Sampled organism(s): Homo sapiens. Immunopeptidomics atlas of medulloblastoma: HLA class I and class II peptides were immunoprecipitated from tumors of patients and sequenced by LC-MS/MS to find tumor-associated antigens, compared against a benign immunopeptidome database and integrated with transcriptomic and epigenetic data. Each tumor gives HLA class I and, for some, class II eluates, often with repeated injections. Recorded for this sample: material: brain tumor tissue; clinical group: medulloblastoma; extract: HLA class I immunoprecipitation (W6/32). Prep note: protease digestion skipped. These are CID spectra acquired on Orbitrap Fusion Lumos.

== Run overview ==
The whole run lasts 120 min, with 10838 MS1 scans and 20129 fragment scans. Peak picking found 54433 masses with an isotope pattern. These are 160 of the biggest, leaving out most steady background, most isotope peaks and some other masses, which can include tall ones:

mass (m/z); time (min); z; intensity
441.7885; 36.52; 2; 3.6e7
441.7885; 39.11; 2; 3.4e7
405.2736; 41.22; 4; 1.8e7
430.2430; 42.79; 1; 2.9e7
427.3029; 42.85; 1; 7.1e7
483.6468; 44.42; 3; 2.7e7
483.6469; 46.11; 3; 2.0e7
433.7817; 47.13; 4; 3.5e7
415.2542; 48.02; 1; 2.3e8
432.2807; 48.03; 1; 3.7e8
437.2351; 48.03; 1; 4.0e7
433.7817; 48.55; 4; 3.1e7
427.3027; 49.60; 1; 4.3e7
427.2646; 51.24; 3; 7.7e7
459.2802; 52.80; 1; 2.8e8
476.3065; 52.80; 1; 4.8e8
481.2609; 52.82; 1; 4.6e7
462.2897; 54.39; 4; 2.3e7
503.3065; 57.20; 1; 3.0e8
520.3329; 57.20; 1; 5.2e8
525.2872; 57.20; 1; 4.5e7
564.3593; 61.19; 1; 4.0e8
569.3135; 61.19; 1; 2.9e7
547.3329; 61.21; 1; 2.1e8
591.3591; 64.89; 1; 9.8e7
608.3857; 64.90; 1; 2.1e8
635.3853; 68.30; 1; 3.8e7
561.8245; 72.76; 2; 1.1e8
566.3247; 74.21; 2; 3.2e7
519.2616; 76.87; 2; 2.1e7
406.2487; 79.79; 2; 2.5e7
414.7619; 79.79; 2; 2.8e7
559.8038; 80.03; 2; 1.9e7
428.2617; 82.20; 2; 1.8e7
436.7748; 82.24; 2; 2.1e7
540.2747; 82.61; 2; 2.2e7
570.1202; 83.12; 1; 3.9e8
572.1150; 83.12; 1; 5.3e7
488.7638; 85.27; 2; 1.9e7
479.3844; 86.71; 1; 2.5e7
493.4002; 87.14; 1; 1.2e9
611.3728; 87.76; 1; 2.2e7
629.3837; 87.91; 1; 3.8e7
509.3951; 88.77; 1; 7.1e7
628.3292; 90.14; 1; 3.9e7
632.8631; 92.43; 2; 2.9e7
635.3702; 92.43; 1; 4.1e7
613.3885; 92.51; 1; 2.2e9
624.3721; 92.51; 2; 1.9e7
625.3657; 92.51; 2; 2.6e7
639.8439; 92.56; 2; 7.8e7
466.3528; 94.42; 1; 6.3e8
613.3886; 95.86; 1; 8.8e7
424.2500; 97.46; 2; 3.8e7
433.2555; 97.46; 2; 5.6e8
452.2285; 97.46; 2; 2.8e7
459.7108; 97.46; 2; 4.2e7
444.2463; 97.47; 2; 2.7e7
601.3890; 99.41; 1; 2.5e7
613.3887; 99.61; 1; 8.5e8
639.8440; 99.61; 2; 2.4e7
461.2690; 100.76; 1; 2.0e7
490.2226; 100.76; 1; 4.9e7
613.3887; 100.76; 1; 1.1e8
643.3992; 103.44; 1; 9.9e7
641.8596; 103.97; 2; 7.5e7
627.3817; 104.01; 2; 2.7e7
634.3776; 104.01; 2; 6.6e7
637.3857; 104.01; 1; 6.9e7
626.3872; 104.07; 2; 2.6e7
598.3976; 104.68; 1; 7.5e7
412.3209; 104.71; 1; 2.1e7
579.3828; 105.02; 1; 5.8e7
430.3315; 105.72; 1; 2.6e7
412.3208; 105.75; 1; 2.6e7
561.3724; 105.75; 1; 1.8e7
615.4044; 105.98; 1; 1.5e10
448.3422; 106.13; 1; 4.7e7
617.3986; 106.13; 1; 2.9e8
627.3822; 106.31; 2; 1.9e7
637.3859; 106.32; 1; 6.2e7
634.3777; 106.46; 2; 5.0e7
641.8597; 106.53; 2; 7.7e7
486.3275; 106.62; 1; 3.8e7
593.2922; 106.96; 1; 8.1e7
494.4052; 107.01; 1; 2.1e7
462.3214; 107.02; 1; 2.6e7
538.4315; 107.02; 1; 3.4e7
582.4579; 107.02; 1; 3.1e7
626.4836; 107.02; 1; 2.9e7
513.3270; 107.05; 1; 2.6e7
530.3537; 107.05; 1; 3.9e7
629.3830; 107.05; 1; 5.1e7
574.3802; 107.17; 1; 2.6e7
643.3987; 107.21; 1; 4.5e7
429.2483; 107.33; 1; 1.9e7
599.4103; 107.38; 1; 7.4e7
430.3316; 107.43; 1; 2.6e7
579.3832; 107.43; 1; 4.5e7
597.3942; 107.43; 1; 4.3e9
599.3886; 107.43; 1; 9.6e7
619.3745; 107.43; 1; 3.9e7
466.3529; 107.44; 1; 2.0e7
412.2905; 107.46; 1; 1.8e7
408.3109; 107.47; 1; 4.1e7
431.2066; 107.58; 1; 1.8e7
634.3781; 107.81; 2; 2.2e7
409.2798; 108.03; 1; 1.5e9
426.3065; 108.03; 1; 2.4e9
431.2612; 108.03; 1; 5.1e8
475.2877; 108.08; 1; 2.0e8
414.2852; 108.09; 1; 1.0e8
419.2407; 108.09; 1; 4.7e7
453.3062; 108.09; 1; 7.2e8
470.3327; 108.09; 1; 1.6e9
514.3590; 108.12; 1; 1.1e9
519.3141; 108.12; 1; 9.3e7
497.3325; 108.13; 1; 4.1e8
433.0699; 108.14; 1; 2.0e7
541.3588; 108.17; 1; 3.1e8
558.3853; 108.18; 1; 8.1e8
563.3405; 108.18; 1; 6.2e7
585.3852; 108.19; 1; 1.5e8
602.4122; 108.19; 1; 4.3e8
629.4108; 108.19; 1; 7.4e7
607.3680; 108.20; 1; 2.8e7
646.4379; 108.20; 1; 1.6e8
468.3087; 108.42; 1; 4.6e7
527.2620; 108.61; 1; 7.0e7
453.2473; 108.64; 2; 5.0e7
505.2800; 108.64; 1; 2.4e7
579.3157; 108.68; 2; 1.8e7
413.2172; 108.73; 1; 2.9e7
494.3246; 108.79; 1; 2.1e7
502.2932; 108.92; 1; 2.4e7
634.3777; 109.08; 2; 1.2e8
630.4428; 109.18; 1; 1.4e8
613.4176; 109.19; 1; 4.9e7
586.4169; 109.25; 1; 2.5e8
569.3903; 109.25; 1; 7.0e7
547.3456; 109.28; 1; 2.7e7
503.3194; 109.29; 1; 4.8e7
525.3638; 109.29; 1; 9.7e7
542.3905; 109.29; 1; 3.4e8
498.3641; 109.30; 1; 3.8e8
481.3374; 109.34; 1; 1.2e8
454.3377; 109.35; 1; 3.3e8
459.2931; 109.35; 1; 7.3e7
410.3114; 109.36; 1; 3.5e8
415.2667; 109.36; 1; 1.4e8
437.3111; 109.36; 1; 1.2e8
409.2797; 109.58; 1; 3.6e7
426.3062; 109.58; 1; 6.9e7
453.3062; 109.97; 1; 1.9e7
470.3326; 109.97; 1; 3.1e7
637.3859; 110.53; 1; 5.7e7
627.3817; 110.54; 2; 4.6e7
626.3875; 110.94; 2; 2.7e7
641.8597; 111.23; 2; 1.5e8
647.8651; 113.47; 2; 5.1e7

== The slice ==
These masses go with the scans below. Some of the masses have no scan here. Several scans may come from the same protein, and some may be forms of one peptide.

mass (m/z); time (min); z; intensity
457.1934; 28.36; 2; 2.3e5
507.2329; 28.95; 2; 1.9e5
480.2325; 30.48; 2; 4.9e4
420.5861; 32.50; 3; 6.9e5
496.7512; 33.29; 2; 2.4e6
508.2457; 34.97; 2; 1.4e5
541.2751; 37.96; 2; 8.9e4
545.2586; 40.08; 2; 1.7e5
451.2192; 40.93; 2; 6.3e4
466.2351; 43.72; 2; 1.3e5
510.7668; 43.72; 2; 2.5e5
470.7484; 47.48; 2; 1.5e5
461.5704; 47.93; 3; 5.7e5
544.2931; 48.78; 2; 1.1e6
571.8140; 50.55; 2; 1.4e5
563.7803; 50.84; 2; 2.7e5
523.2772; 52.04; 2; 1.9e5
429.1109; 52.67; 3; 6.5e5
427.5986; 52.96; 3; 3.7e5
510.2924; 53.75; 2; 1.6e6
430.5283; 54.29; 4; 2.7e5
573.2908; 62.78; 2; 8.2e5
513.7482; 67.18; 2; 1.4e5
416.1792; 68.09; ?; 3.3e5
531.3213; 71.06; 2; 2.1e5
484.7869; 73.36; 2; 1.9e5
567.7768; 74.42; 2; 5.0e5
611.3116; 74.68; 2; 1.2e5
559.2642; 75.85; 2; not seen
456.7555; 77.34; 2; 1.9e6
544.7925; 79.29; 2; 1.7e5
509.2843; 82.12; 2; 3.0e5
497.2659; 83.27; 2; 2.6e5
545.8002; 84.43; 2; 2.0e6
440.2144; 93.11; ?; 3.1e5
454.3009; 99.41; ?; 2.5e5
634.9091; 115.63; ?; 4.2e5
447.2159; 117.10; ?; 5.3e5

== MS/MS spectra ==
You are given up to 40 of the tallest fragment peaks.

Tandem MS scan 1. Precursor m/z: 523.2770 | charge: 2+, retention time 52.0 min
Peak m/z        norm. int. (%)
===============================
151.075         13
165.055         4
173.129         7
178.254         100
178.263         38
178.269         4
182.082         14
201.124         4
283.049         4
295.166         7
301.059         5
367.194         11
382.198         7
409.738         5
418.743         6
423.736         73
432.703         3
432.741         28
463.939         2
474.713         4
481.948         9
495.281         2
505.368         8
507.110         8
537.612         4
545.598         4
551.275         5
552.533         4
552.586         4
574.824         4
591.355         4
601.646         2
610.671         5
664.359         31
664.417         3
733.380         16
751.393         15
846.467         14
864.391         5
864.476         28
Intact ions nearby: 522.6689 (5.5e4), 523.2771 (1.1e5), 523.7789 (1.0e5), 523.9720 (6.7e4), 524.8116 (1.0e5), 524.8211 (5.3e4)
Proposed sequence: HHYLISIY - 99%
From: AP-3 complex subunit mu-1 (AP3M1, Q9Y2T2)
Labelled peaks: 182.082 (y1) | 295.166 (y2) | 382.198 (y3) | 495.281 (y4) | 551.275 (b4) | 664.359 (b5) | 751.393 (b6) | 864.476 (b7) | 432.741 (b7++) | 733.380 (b6-H2O) | 367.194 (b6-H2O++) | 846.467 (b7-H2O) | 423.736 (b7-H2O++) | 173.129 (internal IS-CO) | 201.124 (internal IS)

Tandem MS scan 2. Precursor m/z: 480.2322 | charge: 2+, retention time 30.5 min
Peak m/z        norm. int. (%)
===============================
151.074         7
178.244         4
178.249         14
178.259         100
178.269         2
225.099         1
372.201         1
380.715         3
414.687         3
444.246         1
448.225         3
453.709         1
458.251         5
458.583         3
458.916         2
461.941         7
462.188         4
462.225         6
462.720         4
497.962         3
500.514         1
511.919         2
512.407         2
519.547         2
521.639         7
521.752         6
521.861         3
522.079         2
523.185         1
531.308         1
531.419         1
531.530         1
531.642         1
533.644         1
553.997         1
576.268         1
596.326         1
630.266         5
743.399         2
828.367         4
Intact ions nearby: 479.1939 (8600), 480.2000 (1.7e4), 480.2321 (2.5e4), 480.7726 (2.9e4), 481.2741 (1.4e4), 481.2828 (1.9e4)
Proposed sequence: SHYQGGPTL - 90%
From: Zinc finger protein 280D (ZNF280D, Q6N043)
Labelled peaks: 444.246 (y5) | 225.099 (b2) | 630.266 (b6) | 828.367 (b8) | 414.687 (b8++)

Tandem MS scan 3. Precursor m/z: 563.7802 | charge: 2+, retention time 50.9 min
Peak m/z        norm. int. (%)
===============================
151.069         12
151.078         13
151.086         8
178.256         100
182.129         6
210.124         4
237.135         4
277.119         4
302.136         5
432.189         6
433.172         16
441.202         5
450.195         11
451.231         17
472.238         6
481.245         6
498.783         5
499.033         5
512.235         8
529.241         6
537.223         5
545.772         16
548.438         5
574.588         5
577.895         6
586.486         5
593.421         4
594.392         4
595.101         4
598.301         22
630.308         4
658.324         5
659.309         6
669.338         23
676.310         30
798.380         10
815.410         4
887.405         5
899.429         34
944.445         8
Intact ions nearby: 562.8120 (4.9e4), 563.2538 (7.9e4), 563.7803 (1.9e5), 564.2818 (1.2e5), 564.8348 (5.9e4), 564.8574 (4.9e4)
Proposed sequence: QVTEAFREF - 99%
From: Inositol-trisphosphate 3-kinase B (ITPKB, P27987)
Labelled peaks: 451.231 (y3) | 598.301 (y4) | 669.338 (y5) | 798.380 (y6) | 899.429 (y7) | 481.245 (b8++) | 277.119 (y2-H2O) | 210.124 (b2-H2O) | 441.202 (b4-NH3) | 512.235 (b5-NH3) | 658.324 (b6-H2O) | 659.309 (b6-NH3) | 815.410 (b7-NH3) | 944.445 (b8-NH3) | 472.238 (b8-H2O++) | 302.136 (internal TEA)

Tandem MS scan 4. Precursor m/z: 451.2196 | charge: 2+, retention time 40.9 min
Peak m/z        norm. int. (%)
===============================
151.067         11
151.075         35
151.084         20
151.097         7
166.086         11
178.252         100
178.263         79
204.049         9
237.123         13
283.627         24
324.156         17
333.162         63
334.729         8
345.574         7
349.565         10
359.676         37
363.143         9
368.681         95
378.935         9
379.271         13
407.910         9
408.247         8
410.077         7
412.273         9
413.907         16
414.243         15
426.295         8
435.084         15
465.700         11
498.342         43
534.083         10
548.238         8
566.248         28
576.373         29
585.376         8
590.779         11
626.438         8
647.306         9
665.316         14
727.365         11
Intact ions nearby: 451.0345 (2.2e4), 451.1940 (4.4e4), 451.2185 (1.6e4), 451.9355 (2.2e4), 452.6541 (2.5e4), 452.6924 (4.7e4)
Proposed sequence: HSGFHVAF - 90%
From: Calcium uptake protein 2, mitochondrial (MICU2, Q8IYU8)
Labelled peaks: 166.086 (y1) | 237.123 (y2) | 566.248 (b5) | 283.627 (b5++) | 665.316 (b6) | 333.162 (b6++) | 368.681 (b7++) | 548.238 (b5-H2O) | 647.306 (b6-H2O) | 324.156 (b6-H2O++) | 359.676 (b7-H2O++)

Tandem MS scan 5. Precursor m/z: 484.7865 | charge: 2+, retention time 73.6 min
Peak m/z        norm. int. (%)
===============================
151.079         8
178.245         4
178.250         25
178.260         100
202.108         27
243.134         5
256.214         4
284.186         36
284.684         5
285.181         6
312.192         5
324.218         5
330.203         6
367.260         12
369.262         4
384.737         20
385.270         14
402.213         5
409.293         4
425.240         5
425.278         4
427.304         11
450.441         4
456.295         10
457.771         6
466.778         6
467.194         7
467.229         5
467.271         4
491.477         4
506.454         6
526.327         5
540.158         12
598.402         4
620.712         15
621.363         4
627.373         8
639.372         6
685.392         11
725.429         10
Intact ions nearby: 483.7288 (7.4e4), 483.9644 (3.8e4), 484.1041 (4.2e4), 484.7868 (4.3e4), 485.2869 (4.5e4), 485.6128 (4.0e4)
Proposed sequence: LVDPTLTPL - 90%
From: Regulating synaptic membrane exocytosis protein 1 (RIMS1, Q86UR5)
Labelled peaks: 330.203 (y3) | 425.240 (b4) | 639.372 (b6) | 312.192 (y3-H2O) | 425.278 (y4-H2O) | 526.327 (y5-H2O) | 621.363 (b6-H2O)

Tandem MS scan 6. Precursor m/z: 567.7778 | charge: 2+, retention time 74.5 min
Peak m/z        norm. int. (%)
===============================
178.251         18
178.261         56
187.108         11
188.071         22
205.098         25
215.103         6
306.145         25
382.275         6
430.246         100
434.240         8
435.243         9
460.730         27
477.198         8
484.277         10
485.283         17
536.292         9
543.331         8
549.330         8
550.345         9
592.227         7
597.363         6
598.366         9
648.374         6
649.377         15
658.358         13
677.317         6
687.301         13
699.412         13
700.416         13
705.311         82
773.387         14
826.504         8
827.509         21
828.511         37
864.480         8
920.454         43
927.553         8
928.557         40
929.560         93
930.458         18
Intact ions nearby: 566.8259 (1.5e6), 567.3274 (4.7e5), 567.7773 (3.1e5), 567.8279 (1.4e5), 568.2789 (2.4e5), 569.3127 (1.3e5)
Proposed sequence: DVFDDIPKW - 99%
From: Microtubule-associated protein 2 (MAP2, P11137)
Labelled peaks: 205.098 (y1) | 430.246 (y3) | 543.331 (y4) | 658.358 (y5) | 773.387 (y6) | 920.454 (y7) | 460.730 (y7++) | 215.103 (b2) | 477.198 (b4) | 592.227 (b5) | 705.311 (b6) | 930.458 (b8) | 687.301 (b6-H2O) | 187.108 (a2) | 677.317 (a6)
Another precursor seems to contribute: GVIDVITKTW (2+), giving 306.145 (y2) | 434.240 (y3) | 484.277 (b5) | 597.363 (b6) | 648.374 (y5) | 826.504 (b8) | 927.553 (b9)

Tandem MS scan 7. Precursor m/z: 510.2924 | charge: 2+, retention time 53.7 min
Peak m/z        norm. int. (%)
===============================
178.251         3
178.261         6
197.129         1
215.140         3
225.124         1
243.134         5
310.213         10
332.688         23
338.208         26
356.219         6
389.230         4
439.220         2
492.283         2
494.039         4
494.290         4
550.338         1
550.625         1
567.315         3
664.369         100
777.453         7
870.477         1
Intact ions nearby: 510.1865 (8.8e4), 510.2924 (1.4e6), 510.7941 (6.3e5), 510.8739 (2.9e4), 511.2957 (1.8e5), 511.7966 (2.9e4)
Proposed sequence: EIIPKYGSI - 99%
From: Fibrocystin-L (PKHD1L1, Q86WI1)
Labelled peaks: 439.220 (y4) | 567.315 (y5) | 664.369 (y6) | 332.688 (y6++) | 777.453 (y7) | 389.230 (y7++) | 243.134 (b2) | 356.219 (b3) | 225.124 (b2-H2O) | 338.208 (b3-H2O) | 870.477 (b8-H2O) | 215.140 (a2)

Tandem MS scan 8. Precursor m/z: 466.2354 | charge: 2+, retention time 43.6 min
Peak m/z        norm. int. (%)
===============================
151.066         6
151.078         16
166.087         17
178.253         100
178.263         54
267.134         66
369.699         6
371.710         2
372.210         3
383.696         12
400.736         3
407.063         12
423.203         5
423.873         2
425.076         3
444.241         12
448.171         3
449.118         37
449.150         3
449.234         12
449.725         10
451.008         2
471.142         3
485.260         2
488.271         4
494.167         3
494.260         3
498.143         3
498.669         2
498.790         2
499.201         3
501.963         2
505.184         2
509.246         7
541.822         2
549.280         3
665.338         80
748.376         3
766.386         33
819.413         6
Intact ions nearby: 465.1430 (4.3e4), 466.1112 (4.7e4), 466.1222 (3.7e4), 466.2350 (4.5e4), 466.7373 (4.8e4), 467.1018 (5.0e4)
Proposed sequence: SHNVAGVTF - 99%
From: Mitochondrial sodium/calcium exchanger protein (SLC8B1, Q6J4K2)
Labelled peaks: 166.087 (y1) | 267.134 (y2) | 494.260 (y5) | 509.246 (b5) | 665.338 (b7) | 766.386 (b8) | 383.696 (b8++) | 748.376 (b8-H2O)

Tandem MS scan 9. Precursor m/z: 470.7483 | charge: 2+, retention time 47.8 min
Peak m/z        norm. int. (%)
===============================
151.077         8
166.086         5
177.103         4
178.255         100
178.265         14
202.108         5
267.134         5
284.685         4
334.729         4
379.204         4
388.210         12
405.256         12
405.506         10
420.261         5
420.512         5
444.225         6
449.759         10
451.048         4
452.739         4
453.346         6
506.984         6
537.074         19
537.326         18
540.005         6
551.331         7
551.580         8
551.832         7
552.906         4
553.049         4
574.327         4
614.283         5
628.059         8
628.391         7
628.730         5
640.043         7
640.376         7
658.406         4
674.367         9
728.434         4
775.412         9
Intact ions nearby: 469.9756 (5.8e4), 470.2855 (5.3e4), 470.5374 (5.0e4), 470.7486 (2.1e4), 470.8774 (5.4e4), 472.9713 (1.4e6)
Proposed sequence: AHGTPPLTF - 90%
From: Basement membrane-specific heparan sulfate proteoglycan core protein (HSPG2, P98160)
Labelled peaks: 166.086 (y1) | 267.134 (y2) | 574.327 (y5) | 674.367 (b7) | 775.412 (b8) | 388.210 (b8++) | 379.204 (b8-H2O++)

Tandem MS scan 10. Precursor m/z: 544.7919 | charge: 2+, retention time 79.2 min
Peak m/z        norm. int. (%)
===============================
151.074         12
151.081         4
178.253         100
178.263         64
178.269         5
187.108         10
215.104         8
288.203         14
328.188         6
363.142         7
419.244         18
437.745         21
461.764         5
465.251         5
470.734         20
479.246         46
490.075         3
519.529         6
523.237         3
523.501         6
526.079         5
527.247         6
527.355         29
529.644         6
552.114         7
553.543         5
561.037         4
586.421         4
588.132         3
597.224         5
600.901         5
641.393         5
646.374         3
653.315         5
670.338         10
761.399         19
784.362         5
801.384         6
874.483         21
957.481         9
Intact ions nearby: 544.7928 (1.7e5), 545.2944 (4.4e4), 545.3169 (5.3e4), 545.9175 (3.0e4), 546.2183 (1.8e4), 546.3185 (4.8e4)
Proposed sequence: DVIDNIMRL - 99%
From: Transcription factor EB (TFEB, P19484)
Labelled peaks: 288.203 (y2) | 419.244 (y3) | 646.374 (y5) | 761.399 (y6) | 874.483 (y7) | 437.745 (y7++) | 215.104 (b2) | 328.188 (b3) | 670.338 (b6) | 801.384 (b7) | 957.481 (b8) | 479.246 (b8++) | 653.315 (b6-NH3) | 784.362 (b7-NH3) | 470.734 (b8-NH3++) | 187.108 (a2)

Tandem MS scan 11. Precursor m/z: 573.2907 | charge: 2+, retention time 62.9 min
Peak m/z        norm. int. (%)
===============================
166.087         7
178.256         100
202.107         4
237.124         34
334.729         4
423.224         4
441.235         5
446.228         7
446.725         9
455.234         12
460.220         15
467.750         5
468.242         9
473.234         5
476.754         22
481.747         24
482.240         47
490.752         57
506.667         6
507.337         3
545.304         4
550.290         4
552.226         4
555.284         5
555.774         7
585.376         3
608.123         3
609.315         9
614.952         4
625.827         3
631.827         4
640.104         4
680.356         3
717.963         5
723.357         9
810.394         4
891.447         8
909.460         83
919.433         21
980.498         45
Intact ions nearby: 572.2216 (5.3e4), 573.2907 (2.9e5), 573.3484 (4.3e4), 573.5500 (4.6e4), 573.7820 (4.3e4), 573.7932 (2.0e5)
Proposed sequence: GHFGPINSVAF - 99%
From: Eukaryotic translation initiation factor 3 subunit I (EIF3I, Q13347)
Labelled peaks: 166.087 (y1) | 237.124 (y2) | 423.224 (y4) | 609.315 (b6) | 723.357 (b7) | 810.394 (b8) | 909.460 (b9) | 455.234 (b9++) | 980.498 (b10) | 490.752 (b10++) | 891.447 (b9-H2O) | 446.228 (b9-H2O++) | 446.725 (b9-NH3++) | 481.747 (b10-H2O++) | 482.240 (b10-NH3++)

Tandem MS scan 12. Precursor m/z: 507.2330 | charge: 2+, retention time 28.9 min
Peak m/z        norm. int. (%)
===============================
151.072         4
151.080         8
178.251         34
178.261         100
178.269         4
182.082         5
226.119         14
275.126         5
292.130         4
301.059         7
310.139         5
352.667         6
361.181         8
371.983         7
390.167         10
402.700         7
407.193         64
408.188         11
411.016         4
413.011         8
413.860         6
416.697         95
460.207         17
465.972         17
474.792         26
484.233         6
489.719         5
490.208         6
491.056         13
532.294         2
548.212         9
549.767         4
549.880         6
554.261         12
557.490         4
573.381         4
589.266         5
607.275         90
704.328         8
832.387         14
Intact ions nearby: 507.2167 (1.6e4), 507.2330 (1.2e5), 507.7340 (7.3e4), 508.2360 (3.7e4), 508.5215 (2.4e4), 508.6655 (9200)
Proposed sequence: HHANFPQY - 99%
From: Probable ATP-dependent RNA helicase DDX17 (DDX17, Q92841)
Labelled peaks: 182.082 (y1) | 310.139 (y2) | 407.193 (y3) | 554.261 (y4) | 275.126 (b2) | 460.207 (b4) | 607.275 (b5) | 704.328 (b6) | 352.667 (b6++) | 832.387 (b7) | 416.697 (b7++) | 292.130 (y2-H2O) | 390.167 (y3-NH3) | 589.266 (b5-H2O) | 408.188 (b7-NH3++) | 226.119 (internal PQ)

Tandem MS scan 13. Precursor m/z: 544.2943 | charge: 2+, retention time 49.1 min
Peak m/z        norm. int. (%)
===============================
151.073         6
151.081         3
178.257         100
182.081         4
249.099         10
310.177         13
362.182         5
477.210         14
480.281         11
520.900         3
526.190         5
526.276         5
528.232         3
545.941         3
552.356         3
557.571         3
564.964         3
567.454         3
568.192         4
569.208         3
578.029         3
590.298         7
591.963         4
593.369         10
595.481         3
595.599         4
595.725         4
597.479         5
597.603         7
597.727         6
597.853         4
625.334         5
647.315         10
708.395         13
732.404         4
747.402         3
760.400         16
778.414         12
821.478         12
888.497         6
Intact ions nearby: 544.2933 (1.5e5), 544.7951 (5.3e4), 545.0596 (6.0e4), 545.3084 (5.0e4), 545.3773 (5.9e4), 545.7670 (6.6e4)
Proposed sequence: EHIDLGIKY - 99%
From: Large ribosomal subunit protein uL5 (RPL11, P62913)
Labelled peaks: 182.081 (y1) | 310.177 (y2) | 480.281 (y4) | 593.369 (y5) | 708.395 (y6) | 821.478 (y7) | 778.414 (b7) | 249.099 (b2-H2O) | 362.182 (b3-H2O) | 477.210 (b4-H2O) | 590.298 (b5-H2O) | 647.315 (b6-H2O) | 760.400 (b7-H2O) | 888.497 (b8-H2O)

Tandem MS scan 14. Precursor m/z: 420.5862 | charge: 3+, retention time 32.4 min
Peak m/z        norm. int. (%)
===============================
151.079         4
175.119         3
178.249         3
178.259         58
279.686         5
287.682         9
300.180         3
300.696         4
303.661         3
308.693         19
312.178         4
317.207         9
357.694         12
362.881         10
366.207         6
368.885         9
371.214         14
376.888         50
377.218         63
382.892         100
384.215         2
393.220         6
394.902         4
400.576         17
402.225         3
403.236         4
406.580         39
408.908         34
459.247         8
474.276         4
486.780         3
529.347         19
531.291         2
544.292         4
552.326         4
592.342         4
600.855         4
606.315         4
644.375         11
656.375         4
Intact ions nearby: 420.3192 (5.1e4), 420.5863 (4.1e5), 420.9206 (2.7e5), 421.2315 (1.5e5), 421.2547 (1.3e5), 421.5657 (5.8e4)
Proposed sequence: RRFRDQIRL - 90%
From: Basement membrane-specific heparan sulfate proteoglycan core protein (HSPG2, P98160)
Labelled peaks: 529.347 (y4) | 644.375 (y5) | 474.276 (y7++) | 552.326 (y8++) | 308.693 (b4++) | 366.207 (b5++) | 486.780 (b7++) | 300.180 (b4-NH3++) | 357.694 (b5-NH3++)

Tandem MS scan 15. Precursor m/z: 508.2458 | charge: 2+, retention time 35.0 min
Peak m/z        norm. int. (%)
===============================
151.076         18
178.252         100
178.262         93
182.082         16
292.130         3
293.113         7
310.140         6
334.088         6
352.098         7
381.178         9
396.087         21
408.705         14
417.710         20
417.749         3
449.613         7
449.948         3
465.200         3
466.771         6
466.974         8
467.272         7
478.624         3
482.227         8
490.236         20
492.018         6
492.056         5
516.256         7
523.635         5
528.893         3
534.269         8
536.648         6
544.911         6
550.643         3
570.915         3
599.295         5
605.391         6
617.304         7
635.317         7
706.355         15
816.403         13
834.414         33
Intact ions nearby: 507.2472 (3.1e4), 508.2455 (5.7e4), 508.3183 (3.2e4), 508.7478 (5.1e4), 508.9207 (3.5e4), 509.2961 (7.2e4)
Proposed sequence: EHGPLTAQY - 99%
From: Solute carrier family 35 member D3 (SLC35D3, Q5M8T2)
Labelled peaks: 182.082 (y1) | 310.140 (y2) | 381.178 (y3) | 482.227 (y4) | 534.269 (b5) | 635.317 (b6) | 706.355 (b7) | 834.414 (b8) | 417.710 (b8++) | 292.130 (y2-H2O) | 293.113 (y2-NH3) | 465.200 (y4-NH3) | 516.256 (b5-H2O) | 617.304 (b6-H2O) | 816.403 (b8-H2O) | 408.705 (b8-H2O++)

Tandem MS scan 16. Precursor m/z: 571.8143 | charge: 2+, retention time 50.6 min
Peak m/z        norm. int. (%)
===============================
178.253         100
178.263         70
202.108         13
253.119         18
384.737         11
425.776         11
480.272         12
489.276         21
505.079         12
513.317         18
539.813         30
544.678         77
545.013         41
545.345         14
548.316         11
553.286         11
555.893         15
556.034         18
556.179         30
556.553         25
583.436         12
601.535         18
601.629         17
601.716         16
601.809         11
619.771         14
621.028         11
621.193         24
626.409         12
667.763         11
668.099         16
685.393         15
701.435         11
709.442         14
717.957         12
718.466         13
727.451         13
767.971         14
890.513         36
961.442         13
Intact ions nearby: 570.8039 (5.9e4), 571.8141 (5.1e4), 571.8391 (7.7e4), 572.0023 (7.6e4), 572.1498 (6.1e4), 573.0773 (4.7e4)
Proposed sequence: KRLDLTYSF - 99%
From: Basement membrane-specific heparan sulfate proteoglycan core protein (HSPG2, P98160)
Labelled peaks: 253.119 (y2) | 513.317 (b4) | 626.409 (b5) | 727.451 (b6) | 890.513 (b7) | 489.276 (b8++) | 709.442 (b6-H2O) | 480.272 (b8-H2O++)

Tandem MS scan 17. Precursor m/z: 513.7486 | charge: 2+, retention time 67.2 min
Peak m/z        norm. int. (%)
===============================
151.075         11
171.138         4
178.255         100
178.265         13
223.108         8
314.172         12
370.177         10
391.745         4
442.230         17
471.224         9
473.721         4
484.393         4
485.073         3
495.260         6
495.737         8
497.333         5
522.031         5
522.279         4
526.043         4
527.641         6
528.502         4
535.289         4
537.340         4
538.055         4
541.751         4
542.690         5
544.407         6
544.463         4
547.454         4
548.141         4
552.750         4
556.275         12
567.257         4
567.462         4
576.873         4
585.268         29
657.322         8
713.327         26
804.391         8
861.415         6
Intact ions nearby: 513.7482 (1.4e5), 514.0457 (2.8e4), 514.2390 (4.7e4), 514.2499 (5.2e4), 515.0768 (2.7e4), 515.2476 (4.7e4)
Proposed sequence: EAIQGGTFGF - 99%
From: Importin subunit alpha-3 (KPNA4, O00629)
Labelled peaks: 223.108 (y2) | 370.177 (y3) | 471.224 (y4) | 585.268 (y6) | 713.327 (y7) | 314.172 (b3) | 442.230 (b4) | 556.275 (b6) | 657.322 (b7) | 804.391 (b8) | 861.415 (b9) | 567.257 (y6-H2O)

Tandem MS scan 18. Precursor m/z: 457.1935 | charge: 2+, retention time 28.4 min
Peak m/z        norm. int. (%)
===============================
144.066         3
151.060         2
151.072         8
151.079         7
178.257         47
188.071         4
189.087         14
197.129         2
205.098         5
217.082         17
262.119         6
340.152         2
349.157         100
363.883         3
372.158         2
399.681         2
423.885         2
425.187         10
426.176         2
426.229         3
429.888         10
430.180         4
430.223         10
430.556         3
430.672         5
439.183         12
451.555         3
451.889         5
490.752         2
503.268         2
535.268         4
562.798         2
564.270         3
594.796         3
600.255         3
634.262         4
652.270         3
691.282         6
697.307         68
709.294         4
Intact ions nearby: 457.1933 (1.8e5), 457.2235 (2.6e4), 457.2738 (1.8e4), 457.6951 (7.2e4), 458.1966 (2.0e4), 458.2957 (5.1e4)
Proposed sequence: DTPGHGSGW - 98%
From: Splicing factor 3B subunit 1 (SF3B1, O75533)
Labelled peaks: 205.098 (y1) | 262.119 (y2) | 600.255 (y6) | 697.307 (y7) | 399.681 (y8++) | 217.082 (b2) | 652.270 (b7) | 709.294 (b8) | 340.152 (y7-H2O++) | 634.262 (b7-H2O) | 691.282 (b8-H2O) | 189.087 (a2)

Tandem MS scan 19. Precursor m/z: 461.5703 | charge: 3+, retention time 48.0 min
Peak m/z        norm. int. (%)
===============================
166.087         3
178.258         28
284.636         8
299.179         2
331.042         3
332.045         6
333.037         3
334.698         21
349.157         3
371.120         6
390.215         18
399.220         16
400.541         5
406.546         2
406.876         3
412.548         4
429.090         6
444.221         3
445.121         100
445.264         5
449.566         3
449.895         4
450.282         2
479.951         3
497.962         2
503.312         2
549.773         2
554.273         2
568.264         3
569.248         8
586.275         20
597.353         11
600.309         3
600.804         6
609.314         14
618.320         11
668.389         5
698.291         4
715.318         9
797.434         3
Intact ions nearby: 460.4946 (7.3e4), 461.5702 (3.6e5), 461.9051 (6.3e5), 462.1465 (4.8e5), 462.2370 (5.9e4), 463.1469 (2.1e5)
Proposed sequence: QRWDEAFRKF - 99%
From: DNA repair nuclease/redox regulator APEX1 (APEX1, P27695)
Labelled peaks: 166.087 (y1) | 450.282 (y3) | 597.353 (y4) | 299.179 (y4++) | 668.389 (y5) | 334.698 (y5++) | 797.434 (y6) | 399.220 (y6++) | 549.773 (y8++) | 586.275 (b4) | 715.318 (b5) | 609.314 (b9++) | 390.215 (y6-H2O++) | 568.264 (b4-H2O) | 569.248 (b4-NH3) | 284.636 (b4-H2O++) | 698.291 (b5-NH3) | 349.157 (b5-H2O++) | 600.309 (b9-H2O++) | 600.804 (b9-NH3++) | 503.312 (internal AFRK)

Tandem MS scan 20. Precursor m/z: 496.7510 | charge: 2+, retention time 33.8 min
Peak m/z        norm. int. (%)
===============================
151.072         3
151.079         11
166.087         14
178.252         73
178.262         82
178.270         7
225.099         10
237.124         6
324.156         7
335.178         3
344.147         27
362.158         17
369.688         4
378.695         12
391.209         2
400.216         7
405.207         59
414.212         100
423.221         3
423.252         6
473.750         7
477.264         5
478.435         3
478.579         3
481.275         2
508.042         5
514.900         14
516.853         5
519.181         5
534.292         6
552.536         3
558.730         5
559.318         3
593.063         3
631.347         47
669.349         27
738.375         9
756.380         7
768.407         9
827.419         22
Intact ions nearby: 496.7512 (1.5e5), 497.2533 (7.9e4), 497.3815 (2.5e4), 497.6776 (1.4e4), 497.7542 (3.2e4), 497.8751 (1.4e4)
Proposed sequence: SHHPPISAF - 99%
From: Oxysterol-binding protein-related protein 8 (OSBPL8, Q9BZF1) (or a close relative)
Labelled peaks: 166.087 (y1) | 237.124 (y2) | 324.156 (y3) | 534.292 (y5) | 631.347 (y6) | 768.407 (y7) | 225.099 (b2) | 362.158 (b3) | 669.349 (b6) | 335.178 (b6++) | 756.380 (b7) | 378.695 (b7++) | 827.419 (b8) | 414.212 (b8++) | 344.147 (b3-H2O) | 738.375 (b7-H2O) | 369.688 (b7-H2O++) | 405.207 (b8-H2O++)

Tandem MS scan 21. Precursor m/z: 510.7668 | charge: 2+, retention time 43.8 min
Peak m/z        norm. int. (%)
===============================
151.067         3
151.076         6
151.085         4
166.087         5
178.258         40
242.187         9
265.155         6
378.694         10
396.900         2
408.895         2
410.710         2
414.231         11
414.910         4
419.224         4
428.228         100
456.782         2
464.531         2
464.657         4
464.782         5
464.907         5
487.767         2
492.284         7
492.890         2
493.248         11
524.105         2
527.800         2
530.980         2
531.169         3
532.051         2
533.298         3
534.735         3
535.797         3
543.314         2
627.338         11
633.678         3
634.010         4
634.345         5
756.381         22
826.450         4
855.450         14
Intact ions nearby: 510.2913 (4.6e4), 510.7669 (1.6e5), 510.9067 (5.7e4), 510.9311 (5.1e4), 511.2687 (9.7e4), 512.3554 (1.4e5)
Proposed sequence: GHRYIEVF - 99%
From: Heterogeneous nuclear ribonucleoprotein F (HNRNPF, P52597)
Labelled peaks: 166.087 (y1) | 265.155 (y2) | 826.450 (y6) | 627.338 (b5) | 756.381 (b6) | 378.694 (b6++) | 855.450 (b7) | 428.228 (b7++) | 419.224 (b7-H2O++)

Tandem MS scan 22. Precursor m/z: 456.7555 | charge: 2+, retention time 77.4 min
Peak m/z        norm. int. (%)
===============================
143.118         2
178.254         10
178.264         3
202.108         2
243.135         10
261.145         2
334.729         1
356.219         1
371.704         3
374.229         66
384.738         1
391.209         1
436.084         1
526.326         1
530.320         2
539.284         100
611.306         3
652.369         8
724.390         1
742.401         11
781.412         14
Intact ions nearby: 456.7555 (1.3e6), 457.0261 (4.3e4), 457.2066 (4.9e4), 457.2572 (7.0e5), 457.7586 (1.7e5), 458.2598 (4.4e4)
Proposed sequence: GIPDGVLEL - 99%
From: Basement membrane-specific heparan sulfate proteoglycan core protein (HSPG2, P98160)
Labelled peaks: 261.145 (y2) | 374.229 (y3) | 530.320 (y5) | 742.401 (y7) | 539.284 (b6) | 652.369 (b7) | 781.412 (b8) | 243.135 (y2-H2O) | 356.219 (y3-H2O) | 724.390 (y7-H2O) | 143.118 (a2) | 611.306 (internal PDGVLE)

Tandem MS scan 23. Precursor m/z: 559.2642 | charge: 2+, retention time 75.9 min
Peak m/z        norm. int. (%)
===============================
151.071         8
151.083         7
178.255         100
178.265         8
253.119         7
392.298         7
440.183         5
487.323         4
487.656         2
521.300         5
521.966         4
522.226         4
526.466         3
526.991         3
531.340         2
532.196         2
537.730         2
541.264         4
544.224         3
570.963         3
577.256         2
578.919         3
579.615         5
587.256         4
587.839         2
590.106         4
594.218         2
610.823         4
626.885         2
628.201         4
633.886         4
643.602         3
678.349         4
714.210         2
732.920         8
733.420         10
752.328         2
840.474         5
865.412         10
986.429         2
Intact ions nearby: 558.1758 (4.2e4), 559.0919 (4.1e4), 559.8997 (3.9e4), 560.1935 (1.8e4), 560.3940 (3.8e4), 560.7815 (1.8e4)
Proposed sequence: FEYPNTISF - 90%
From: Beta-2-glycoprotein 1 (APOH, P02749)
Labelled peaks: 253.119 (y2) | 678.349 (y6) | 440.183 (b3) | 752.328 (b6) | 865.412 (b7)

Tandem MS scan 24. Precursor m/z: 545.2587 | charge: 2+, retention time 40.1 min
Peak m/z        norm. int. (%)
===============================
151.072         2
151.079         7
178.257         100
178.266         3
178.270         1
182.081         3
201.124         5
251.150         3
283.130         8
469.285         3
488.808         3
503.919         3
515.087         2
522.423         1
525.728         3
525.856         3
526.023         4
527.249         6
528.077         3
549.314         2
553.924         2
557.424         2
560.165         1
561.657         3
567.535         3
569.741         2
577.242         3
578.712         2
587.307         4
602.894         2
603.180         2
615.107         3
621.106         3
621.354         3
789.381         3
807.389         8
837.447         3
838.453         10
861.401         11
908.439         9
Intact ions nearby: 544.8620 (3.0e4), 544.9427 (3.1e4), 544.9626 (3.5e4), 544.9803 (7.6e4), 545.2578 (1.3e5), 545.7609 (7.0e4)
Proposed sequence: DIKETGYTY - 99%
From: Pre-mRNA-processing-splicing factor 8 (PRPF8, Q6P2Q9)
Labelled peaks: 182.081 (y1) | 283.130 (y2) | 861.401 (y7) | 587.307 (b5) | 807.389 (b7) | 908.439 (b8) | 789.381 (b7-H2O) | 201.124 (a2)

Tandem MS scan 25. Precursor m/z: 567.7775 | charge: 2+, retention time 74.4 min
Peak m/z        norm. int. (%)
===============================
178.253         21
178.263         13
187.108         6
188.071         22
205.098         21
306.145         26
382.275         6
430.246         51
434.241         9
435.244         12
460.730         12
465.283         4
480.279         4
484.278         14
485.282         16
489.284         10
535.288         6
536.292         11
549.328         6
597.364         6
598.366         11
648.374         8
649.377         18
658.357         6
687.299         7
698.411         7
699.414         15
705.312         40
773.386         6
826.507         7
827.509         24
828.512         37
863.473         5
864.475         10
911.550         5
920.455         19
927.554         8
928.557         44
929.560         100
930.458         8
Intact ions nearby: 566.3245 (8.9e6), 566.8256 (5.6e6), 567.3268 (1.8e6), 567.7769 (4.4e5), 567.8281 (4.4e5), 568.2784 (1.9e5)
Same precursor as scan 6 and at about the same time. The peaks in common include scan 6's b6, b8, y1, y3, y5, y6, y7 and y7++.
Proposed sequence: DVFDDIPKW - 99%
From: Microtubule-associated protein 2 (MAP2, P11137)
Labelled peaks: 205.098 (y1) | 430.246 (y3) | 658.357 (y5) | 773.386 (y6) | 920.455 (y7) | 460.730 (y7++) | 705.312 (b6) | 930.458 (b8) | 687.299 (b6-H2O) | 187.108 (a2)
Another precursor seems to contribute: GVIDVITKTW (2+), giving 306.145 (y2) | 434.241 (y3) | 484.278 (b5) | 535.288 (y4) | 597.364 (b6) | 648.374 (y5) | 698.411 (b7) | 826.507 (b8) | 927.554 (b9)

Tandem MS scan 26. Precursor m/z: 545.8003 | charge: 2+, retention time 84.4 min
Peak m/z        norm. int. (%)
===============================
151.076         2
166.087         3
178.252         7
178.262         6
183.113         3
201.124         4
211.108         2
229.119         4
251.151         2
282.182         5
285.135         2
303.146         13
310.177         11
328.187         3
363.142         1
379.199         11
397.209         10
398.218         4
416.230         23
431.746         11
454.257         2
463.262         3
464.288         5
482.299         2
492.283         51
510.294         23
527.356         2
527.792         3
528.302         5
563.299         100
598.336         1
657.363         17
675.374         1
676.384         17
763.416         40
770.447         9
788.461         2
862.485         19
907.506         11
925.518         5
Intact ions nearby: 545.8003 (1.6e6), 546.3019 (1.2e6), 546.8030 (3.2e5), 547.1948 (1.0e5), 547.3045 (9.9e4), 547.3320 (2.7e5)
Proposed sequence: EVVSLFLHF - 99%
From: BTB/POZ domain-containing protein 2 (BTBD2, Q9BX70)
Labelled peaks: 166.087 (y1) | 303.146 (y2) | 416.230 (y3) | 563.299 (y4) | 676.384 (y5) | 763.416 (y6) | 862.485 (y7) | 431.746 (y7++) | 229.119 (b2) | 328.187 (b3) | 528.302 (b5) | 675.374 (b6) | 788.461 (b7) | 925.518 (b8) | 463.262 (b8++) | 285.135 (y2-H2O) | 398.218 (y3-H2O) | 211.108 (b2-H2O) | 310.177 (b3-H2O) | 397.209 (b4-H2O) | 510.294 (b5-H2O) | 657.363 (b6-H2O) | 770.447 (b7-H2O) | 907.506 (b8-H2O) | 454.257 (b8-H2O++) | 201.124 (a2) | 251.151 (internal LH)

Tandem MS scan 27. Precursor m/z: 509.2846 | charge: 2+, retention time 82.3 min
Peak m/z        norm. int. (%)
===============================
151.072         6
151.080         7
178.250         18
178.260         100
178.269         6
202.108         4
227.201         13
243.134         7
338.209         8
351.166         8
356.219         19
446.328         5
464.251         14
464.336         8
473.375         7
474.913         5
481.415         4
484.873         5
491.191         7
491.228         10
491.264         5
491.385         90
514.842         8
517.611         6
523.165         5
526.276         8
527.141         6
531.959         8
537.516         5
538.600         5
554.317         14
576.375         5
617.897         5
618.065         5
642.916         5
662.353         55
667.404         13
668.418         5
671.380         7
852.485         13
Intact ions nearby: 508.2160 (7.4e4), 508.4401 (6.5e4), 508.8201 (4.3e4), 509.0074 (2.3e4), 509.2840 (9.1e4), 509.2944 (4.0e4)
Proposed sequence: EIIPTLGQF - 99%
From: Versican core protein (VCAN, P13611)
Labelled peaks: 351.166 (y3) | 464.251 (y4) | 662.353 (y6) | 243.134 (b2) | 356.219 (b3) | 554.317 (b5) | 667.404 (b6) | 852.485 (b8) | 338.209 (b3-H2O)

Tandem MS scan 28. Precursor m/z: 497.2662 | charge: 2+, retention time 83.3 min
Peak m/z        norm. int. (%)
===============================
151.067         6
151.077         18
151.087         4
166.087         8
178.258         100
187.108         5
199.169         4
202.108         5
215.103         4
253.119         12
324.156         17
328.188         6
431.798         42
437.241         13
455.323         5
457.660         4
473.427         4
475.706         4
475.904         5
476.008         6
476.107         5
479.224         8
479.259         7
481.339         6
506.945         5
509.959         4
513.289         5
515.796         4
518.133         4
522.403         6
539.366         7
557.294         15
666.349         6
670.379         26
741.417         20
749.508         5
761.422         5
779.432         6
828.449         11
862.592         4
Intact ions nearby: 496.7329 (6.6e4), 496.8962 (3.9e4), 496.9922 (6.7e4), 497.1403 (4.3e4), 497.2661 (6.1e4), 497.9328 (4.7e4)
Proposed sequence: DVITQIASF - 99%
From: B2 bradykinin receptor (BDKRB2, P30411)
Labelled peaks: 166.087 (y1) | 253.119 (y2) | 324.156 (y3) | 437.241 (y4) | 666.349 (y6) | 779.432 (y7) | 215.103 (b2) | 328.188 (b3) | 557.294 (b5) | 670.379 (b6) | 741.417 (b7) | 828.449 (b8) | 761.422 (y7-H2O) | 187.108 (a2)

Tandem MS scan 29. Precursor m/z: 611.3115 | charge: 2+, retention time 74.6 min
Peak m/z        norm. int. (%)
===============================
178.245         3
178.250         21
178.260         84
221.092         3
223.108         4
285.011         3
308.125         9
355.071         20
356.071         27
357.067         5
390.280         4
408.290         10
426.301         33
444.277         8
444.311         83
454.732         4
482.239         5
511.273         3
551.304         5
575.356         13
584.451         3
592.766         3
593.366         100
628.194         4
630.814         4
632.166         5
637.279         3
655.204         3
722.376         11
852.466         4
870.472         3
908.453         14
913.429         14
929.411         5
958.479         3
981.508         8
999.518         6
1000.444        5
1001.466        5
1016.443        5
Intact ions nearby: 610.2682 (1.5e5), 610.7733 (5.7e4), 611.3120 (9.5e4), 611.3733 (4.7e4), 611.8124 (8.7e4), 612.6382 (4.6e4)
Proposed sequence: EAIWEKIEGF - 90%
From: A-kinase anchor protein 6 (AKAP6, Q13023)
Labelled peaks: 223.108 (y2) | 722.376 (y6) | 908.453 (y7) | 454.732 (y7++) | 511.273 (y8++) | 870.472 (b7) | 999.518 (b8) | 482.239 (b4-H2O) | 852.466 (b7-H2O) | 981.508 (b8-H2O)

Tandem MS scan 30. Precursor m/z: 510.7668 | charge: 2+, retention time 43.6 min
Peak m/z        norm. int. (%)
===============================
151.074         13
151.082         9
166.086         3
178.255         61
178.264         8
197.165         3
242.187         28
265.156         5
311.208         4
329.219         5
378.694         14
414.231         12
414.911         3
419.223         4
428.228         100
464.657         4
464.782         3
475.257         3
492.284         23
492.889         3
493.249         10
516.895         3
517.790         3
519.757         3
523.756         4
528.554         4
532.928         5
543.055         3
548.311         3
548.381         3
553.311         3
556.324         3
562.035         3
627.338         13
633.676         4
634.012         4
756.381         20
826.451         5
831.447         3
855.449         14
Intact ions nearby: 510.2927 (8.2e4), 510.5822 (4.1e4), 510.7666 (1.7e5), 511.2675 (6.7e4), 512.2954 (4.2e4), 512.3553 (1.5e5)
The same precursor as scan 21 and at about the same time. Shared peaks include that scan's b5, b6, b6++, b7, b7++, y1, y2 and y6.
Proposed sequence: GHRYIEVF - 99%
From: Heterogeneous nuclear ribonucleoprotein F (HNRNPF, P52597)
Labelled peaks: 166.086 (y1) | 265.156 (y2) | 826.451 (y6) | 627.338 (b5) | 756.381 (b6) | 378.694 (b6++) | 855.449 (b7) | 428.228 (b7++) | 419.223 (b7-H2O++)

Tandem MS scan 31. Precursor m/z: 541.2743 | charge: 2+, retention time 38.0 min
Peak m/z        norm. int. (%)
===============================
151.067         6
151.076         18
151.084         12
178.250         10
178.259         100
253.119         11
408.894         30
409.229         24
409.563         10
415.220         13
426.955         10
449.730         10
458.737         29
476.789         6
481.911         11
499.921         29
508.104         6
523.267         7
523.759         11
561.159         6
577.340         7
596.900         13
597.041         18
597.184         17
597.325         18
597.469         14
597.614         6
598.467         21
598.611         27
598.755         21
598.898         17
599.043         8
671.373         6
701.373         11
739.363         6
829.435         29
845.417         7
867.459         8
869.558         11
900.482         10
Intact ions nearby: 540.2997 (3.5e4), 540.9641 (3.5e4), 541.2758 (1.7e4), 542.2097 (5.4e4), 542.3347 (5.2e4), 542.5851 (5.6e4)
Proposed sequence: VHVHDLQSF - 98%
From: Endoplasmic reticulum-Golgi intermediate compartment protein 3 (ERGIC3, Q9Y282)
Labelled peaks: 253.119 (y2) | 845.417 (y7) | 701.373 (b6) | 829.435 (b7) | 415.220 (b7++) | 458.737 (b8++) | 449.730 (b8-H2O++)
Another precursor seems to contribute: DVKGGTLTQY (2+), giving 671.373 (b7) | 739.363 (y7) | 867.459 (y8) | 900.482 (b9)

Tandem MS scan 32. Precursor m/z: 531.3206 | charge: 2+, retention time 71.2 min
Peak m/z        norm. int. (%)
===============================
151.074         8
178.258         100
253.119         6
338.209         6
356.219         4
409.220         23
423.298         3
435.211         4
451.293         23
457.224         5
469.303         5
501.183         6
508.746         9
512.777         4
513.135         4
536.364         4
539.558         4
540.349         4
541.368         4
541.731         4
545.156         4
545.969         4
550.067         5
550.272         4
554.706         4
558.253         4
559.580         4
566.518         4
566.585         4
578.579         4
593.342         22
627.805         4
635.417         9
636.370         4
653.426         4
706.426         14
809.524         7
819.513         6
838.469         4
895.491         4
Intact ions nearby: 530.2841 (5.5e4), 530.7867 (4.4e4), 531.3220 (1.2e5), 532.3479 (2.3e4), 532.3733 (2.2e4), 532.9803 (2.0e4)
Proposed sequence: EIILAIRSF - 99%
From: Tetratricopeptide repeat protein 33 (TTC33, Q6PID6)
Labelled peaks: 253.119 (y2) | 409.220 (y3) | 593.342 (y5) | 706.426 (y6) | 819.513 (y7) | 356.219 (b3) | 469.303 (b4) | 653.426 (b6) | 809.524 (b7) | 338.209 (b3-H2O) | 451.293 (b4-H2O) | 635.417 (b6-H2O)

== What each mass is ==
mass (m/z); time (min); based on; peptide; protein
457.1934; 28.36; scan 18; DTPGHGSGW; SF3B1
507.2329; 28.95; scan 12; HHANFPQY; DDX17
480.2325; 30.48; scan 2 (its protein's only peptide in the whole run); SHYQGGPTL; ZNF280D (rests on one peptide)
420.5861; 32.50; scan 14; RRFRDQIRL; HSPG2
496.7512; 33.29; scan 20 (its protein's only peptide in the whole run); SHHPPISAF; OSBPL8 (or a close relative) (rests on one peptide)
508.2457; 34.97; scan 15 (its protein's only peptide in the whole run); EHGPLTAQY; SLC35D3 (rests on one peptide)
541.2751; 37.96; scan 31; VHVHDLQSF; ERGIC3
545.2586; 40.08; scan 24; DIKETGYTY; PRPF8
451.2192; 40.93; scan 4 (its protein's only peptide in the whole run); HSGFHVAF; MICU2 (rests on one peptide)
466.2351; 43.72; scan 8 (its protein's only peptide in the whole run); SHNVAGVTF; SLC8B1 (rests on one peptide)
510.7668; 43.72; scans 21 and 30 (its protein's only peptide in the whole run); GHRYIEVF; HNRNPF (rests on one peptide)
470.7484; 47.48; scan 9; AHGTPPLTF; HSPG2
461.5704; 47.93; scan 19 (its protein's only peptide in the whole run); QRWDEAFRKF; APEX1 (rests on one peptide)
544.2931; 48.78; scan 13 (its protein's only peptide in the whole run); EHIDLGIKY; RPL11 (rests on one peptide)
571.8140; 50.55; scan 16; KRLDLTYSF; HSPG2
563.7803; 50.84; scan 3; QVTEAFREF; ITPKB
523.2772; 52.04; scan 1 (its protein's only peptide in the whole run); HHYLISIY; AP3M1 (rests on one peptide)
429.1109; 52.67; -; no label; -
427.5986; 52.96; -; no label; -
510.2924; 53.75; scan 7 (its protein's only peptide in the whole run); EIIPKYGSI; PKHD1L1 (rests on one peptide)
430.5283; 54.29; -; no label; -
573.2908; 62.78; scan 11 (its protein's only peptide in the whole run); GHFGPINSVAF; EIF3I (rests on one peptide)
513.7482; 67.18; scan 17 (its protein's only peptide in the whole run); EAIQGGTFGF; KPNA4 (rests on one peptide)
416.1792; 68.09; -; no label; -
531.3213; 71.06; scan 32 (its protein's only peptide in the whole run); EIILAIRSF; TTC33 (rests on one peptide)
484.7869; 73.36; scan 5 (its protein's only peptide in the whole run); LVDPTLTPL; RIMS1 (rests on one peptide)
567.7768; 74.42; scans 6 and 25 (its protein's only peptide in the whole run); DVFDDIPKW; MAP2 (rests on one peptide)
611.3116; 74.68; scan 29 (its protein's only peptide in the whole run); EAIWEKIEGF; AKAP6 (rests on one peptide)
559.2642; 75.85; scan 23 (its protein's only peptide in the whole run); FEYPNTISF; APOH (rests on one peptide)
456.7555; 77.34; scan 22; GIPDGVLEL; HSPG2
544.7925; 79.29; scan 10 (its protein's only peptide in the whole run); DVIDNIMRL; TFEB (rests on one peptide)
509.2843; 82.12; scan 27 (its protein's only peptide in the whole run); EIIPTLGQF; VCAN (rests on one peptide)
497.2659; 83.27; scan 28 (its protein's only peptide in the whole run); DVITQIASF; BDKRB2 (rests on one peptide)
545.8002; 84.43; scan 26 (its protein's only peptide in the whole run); EVVSLFLHF; BTBD2 (rests on one peptide)
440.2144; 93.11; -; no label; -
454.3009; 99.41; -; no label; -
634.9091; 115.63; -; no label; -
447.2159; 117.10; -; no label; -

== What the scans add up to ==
- Scans 9, 14, 16 and 22: 4 peptides of Basement membrane-specific heparan sulfate proteoglycan core protein (HSPG2, P98160). These scans cover residues 490-498, 534-542, 3322-3330 and 4085-4093 of its 4391 residues.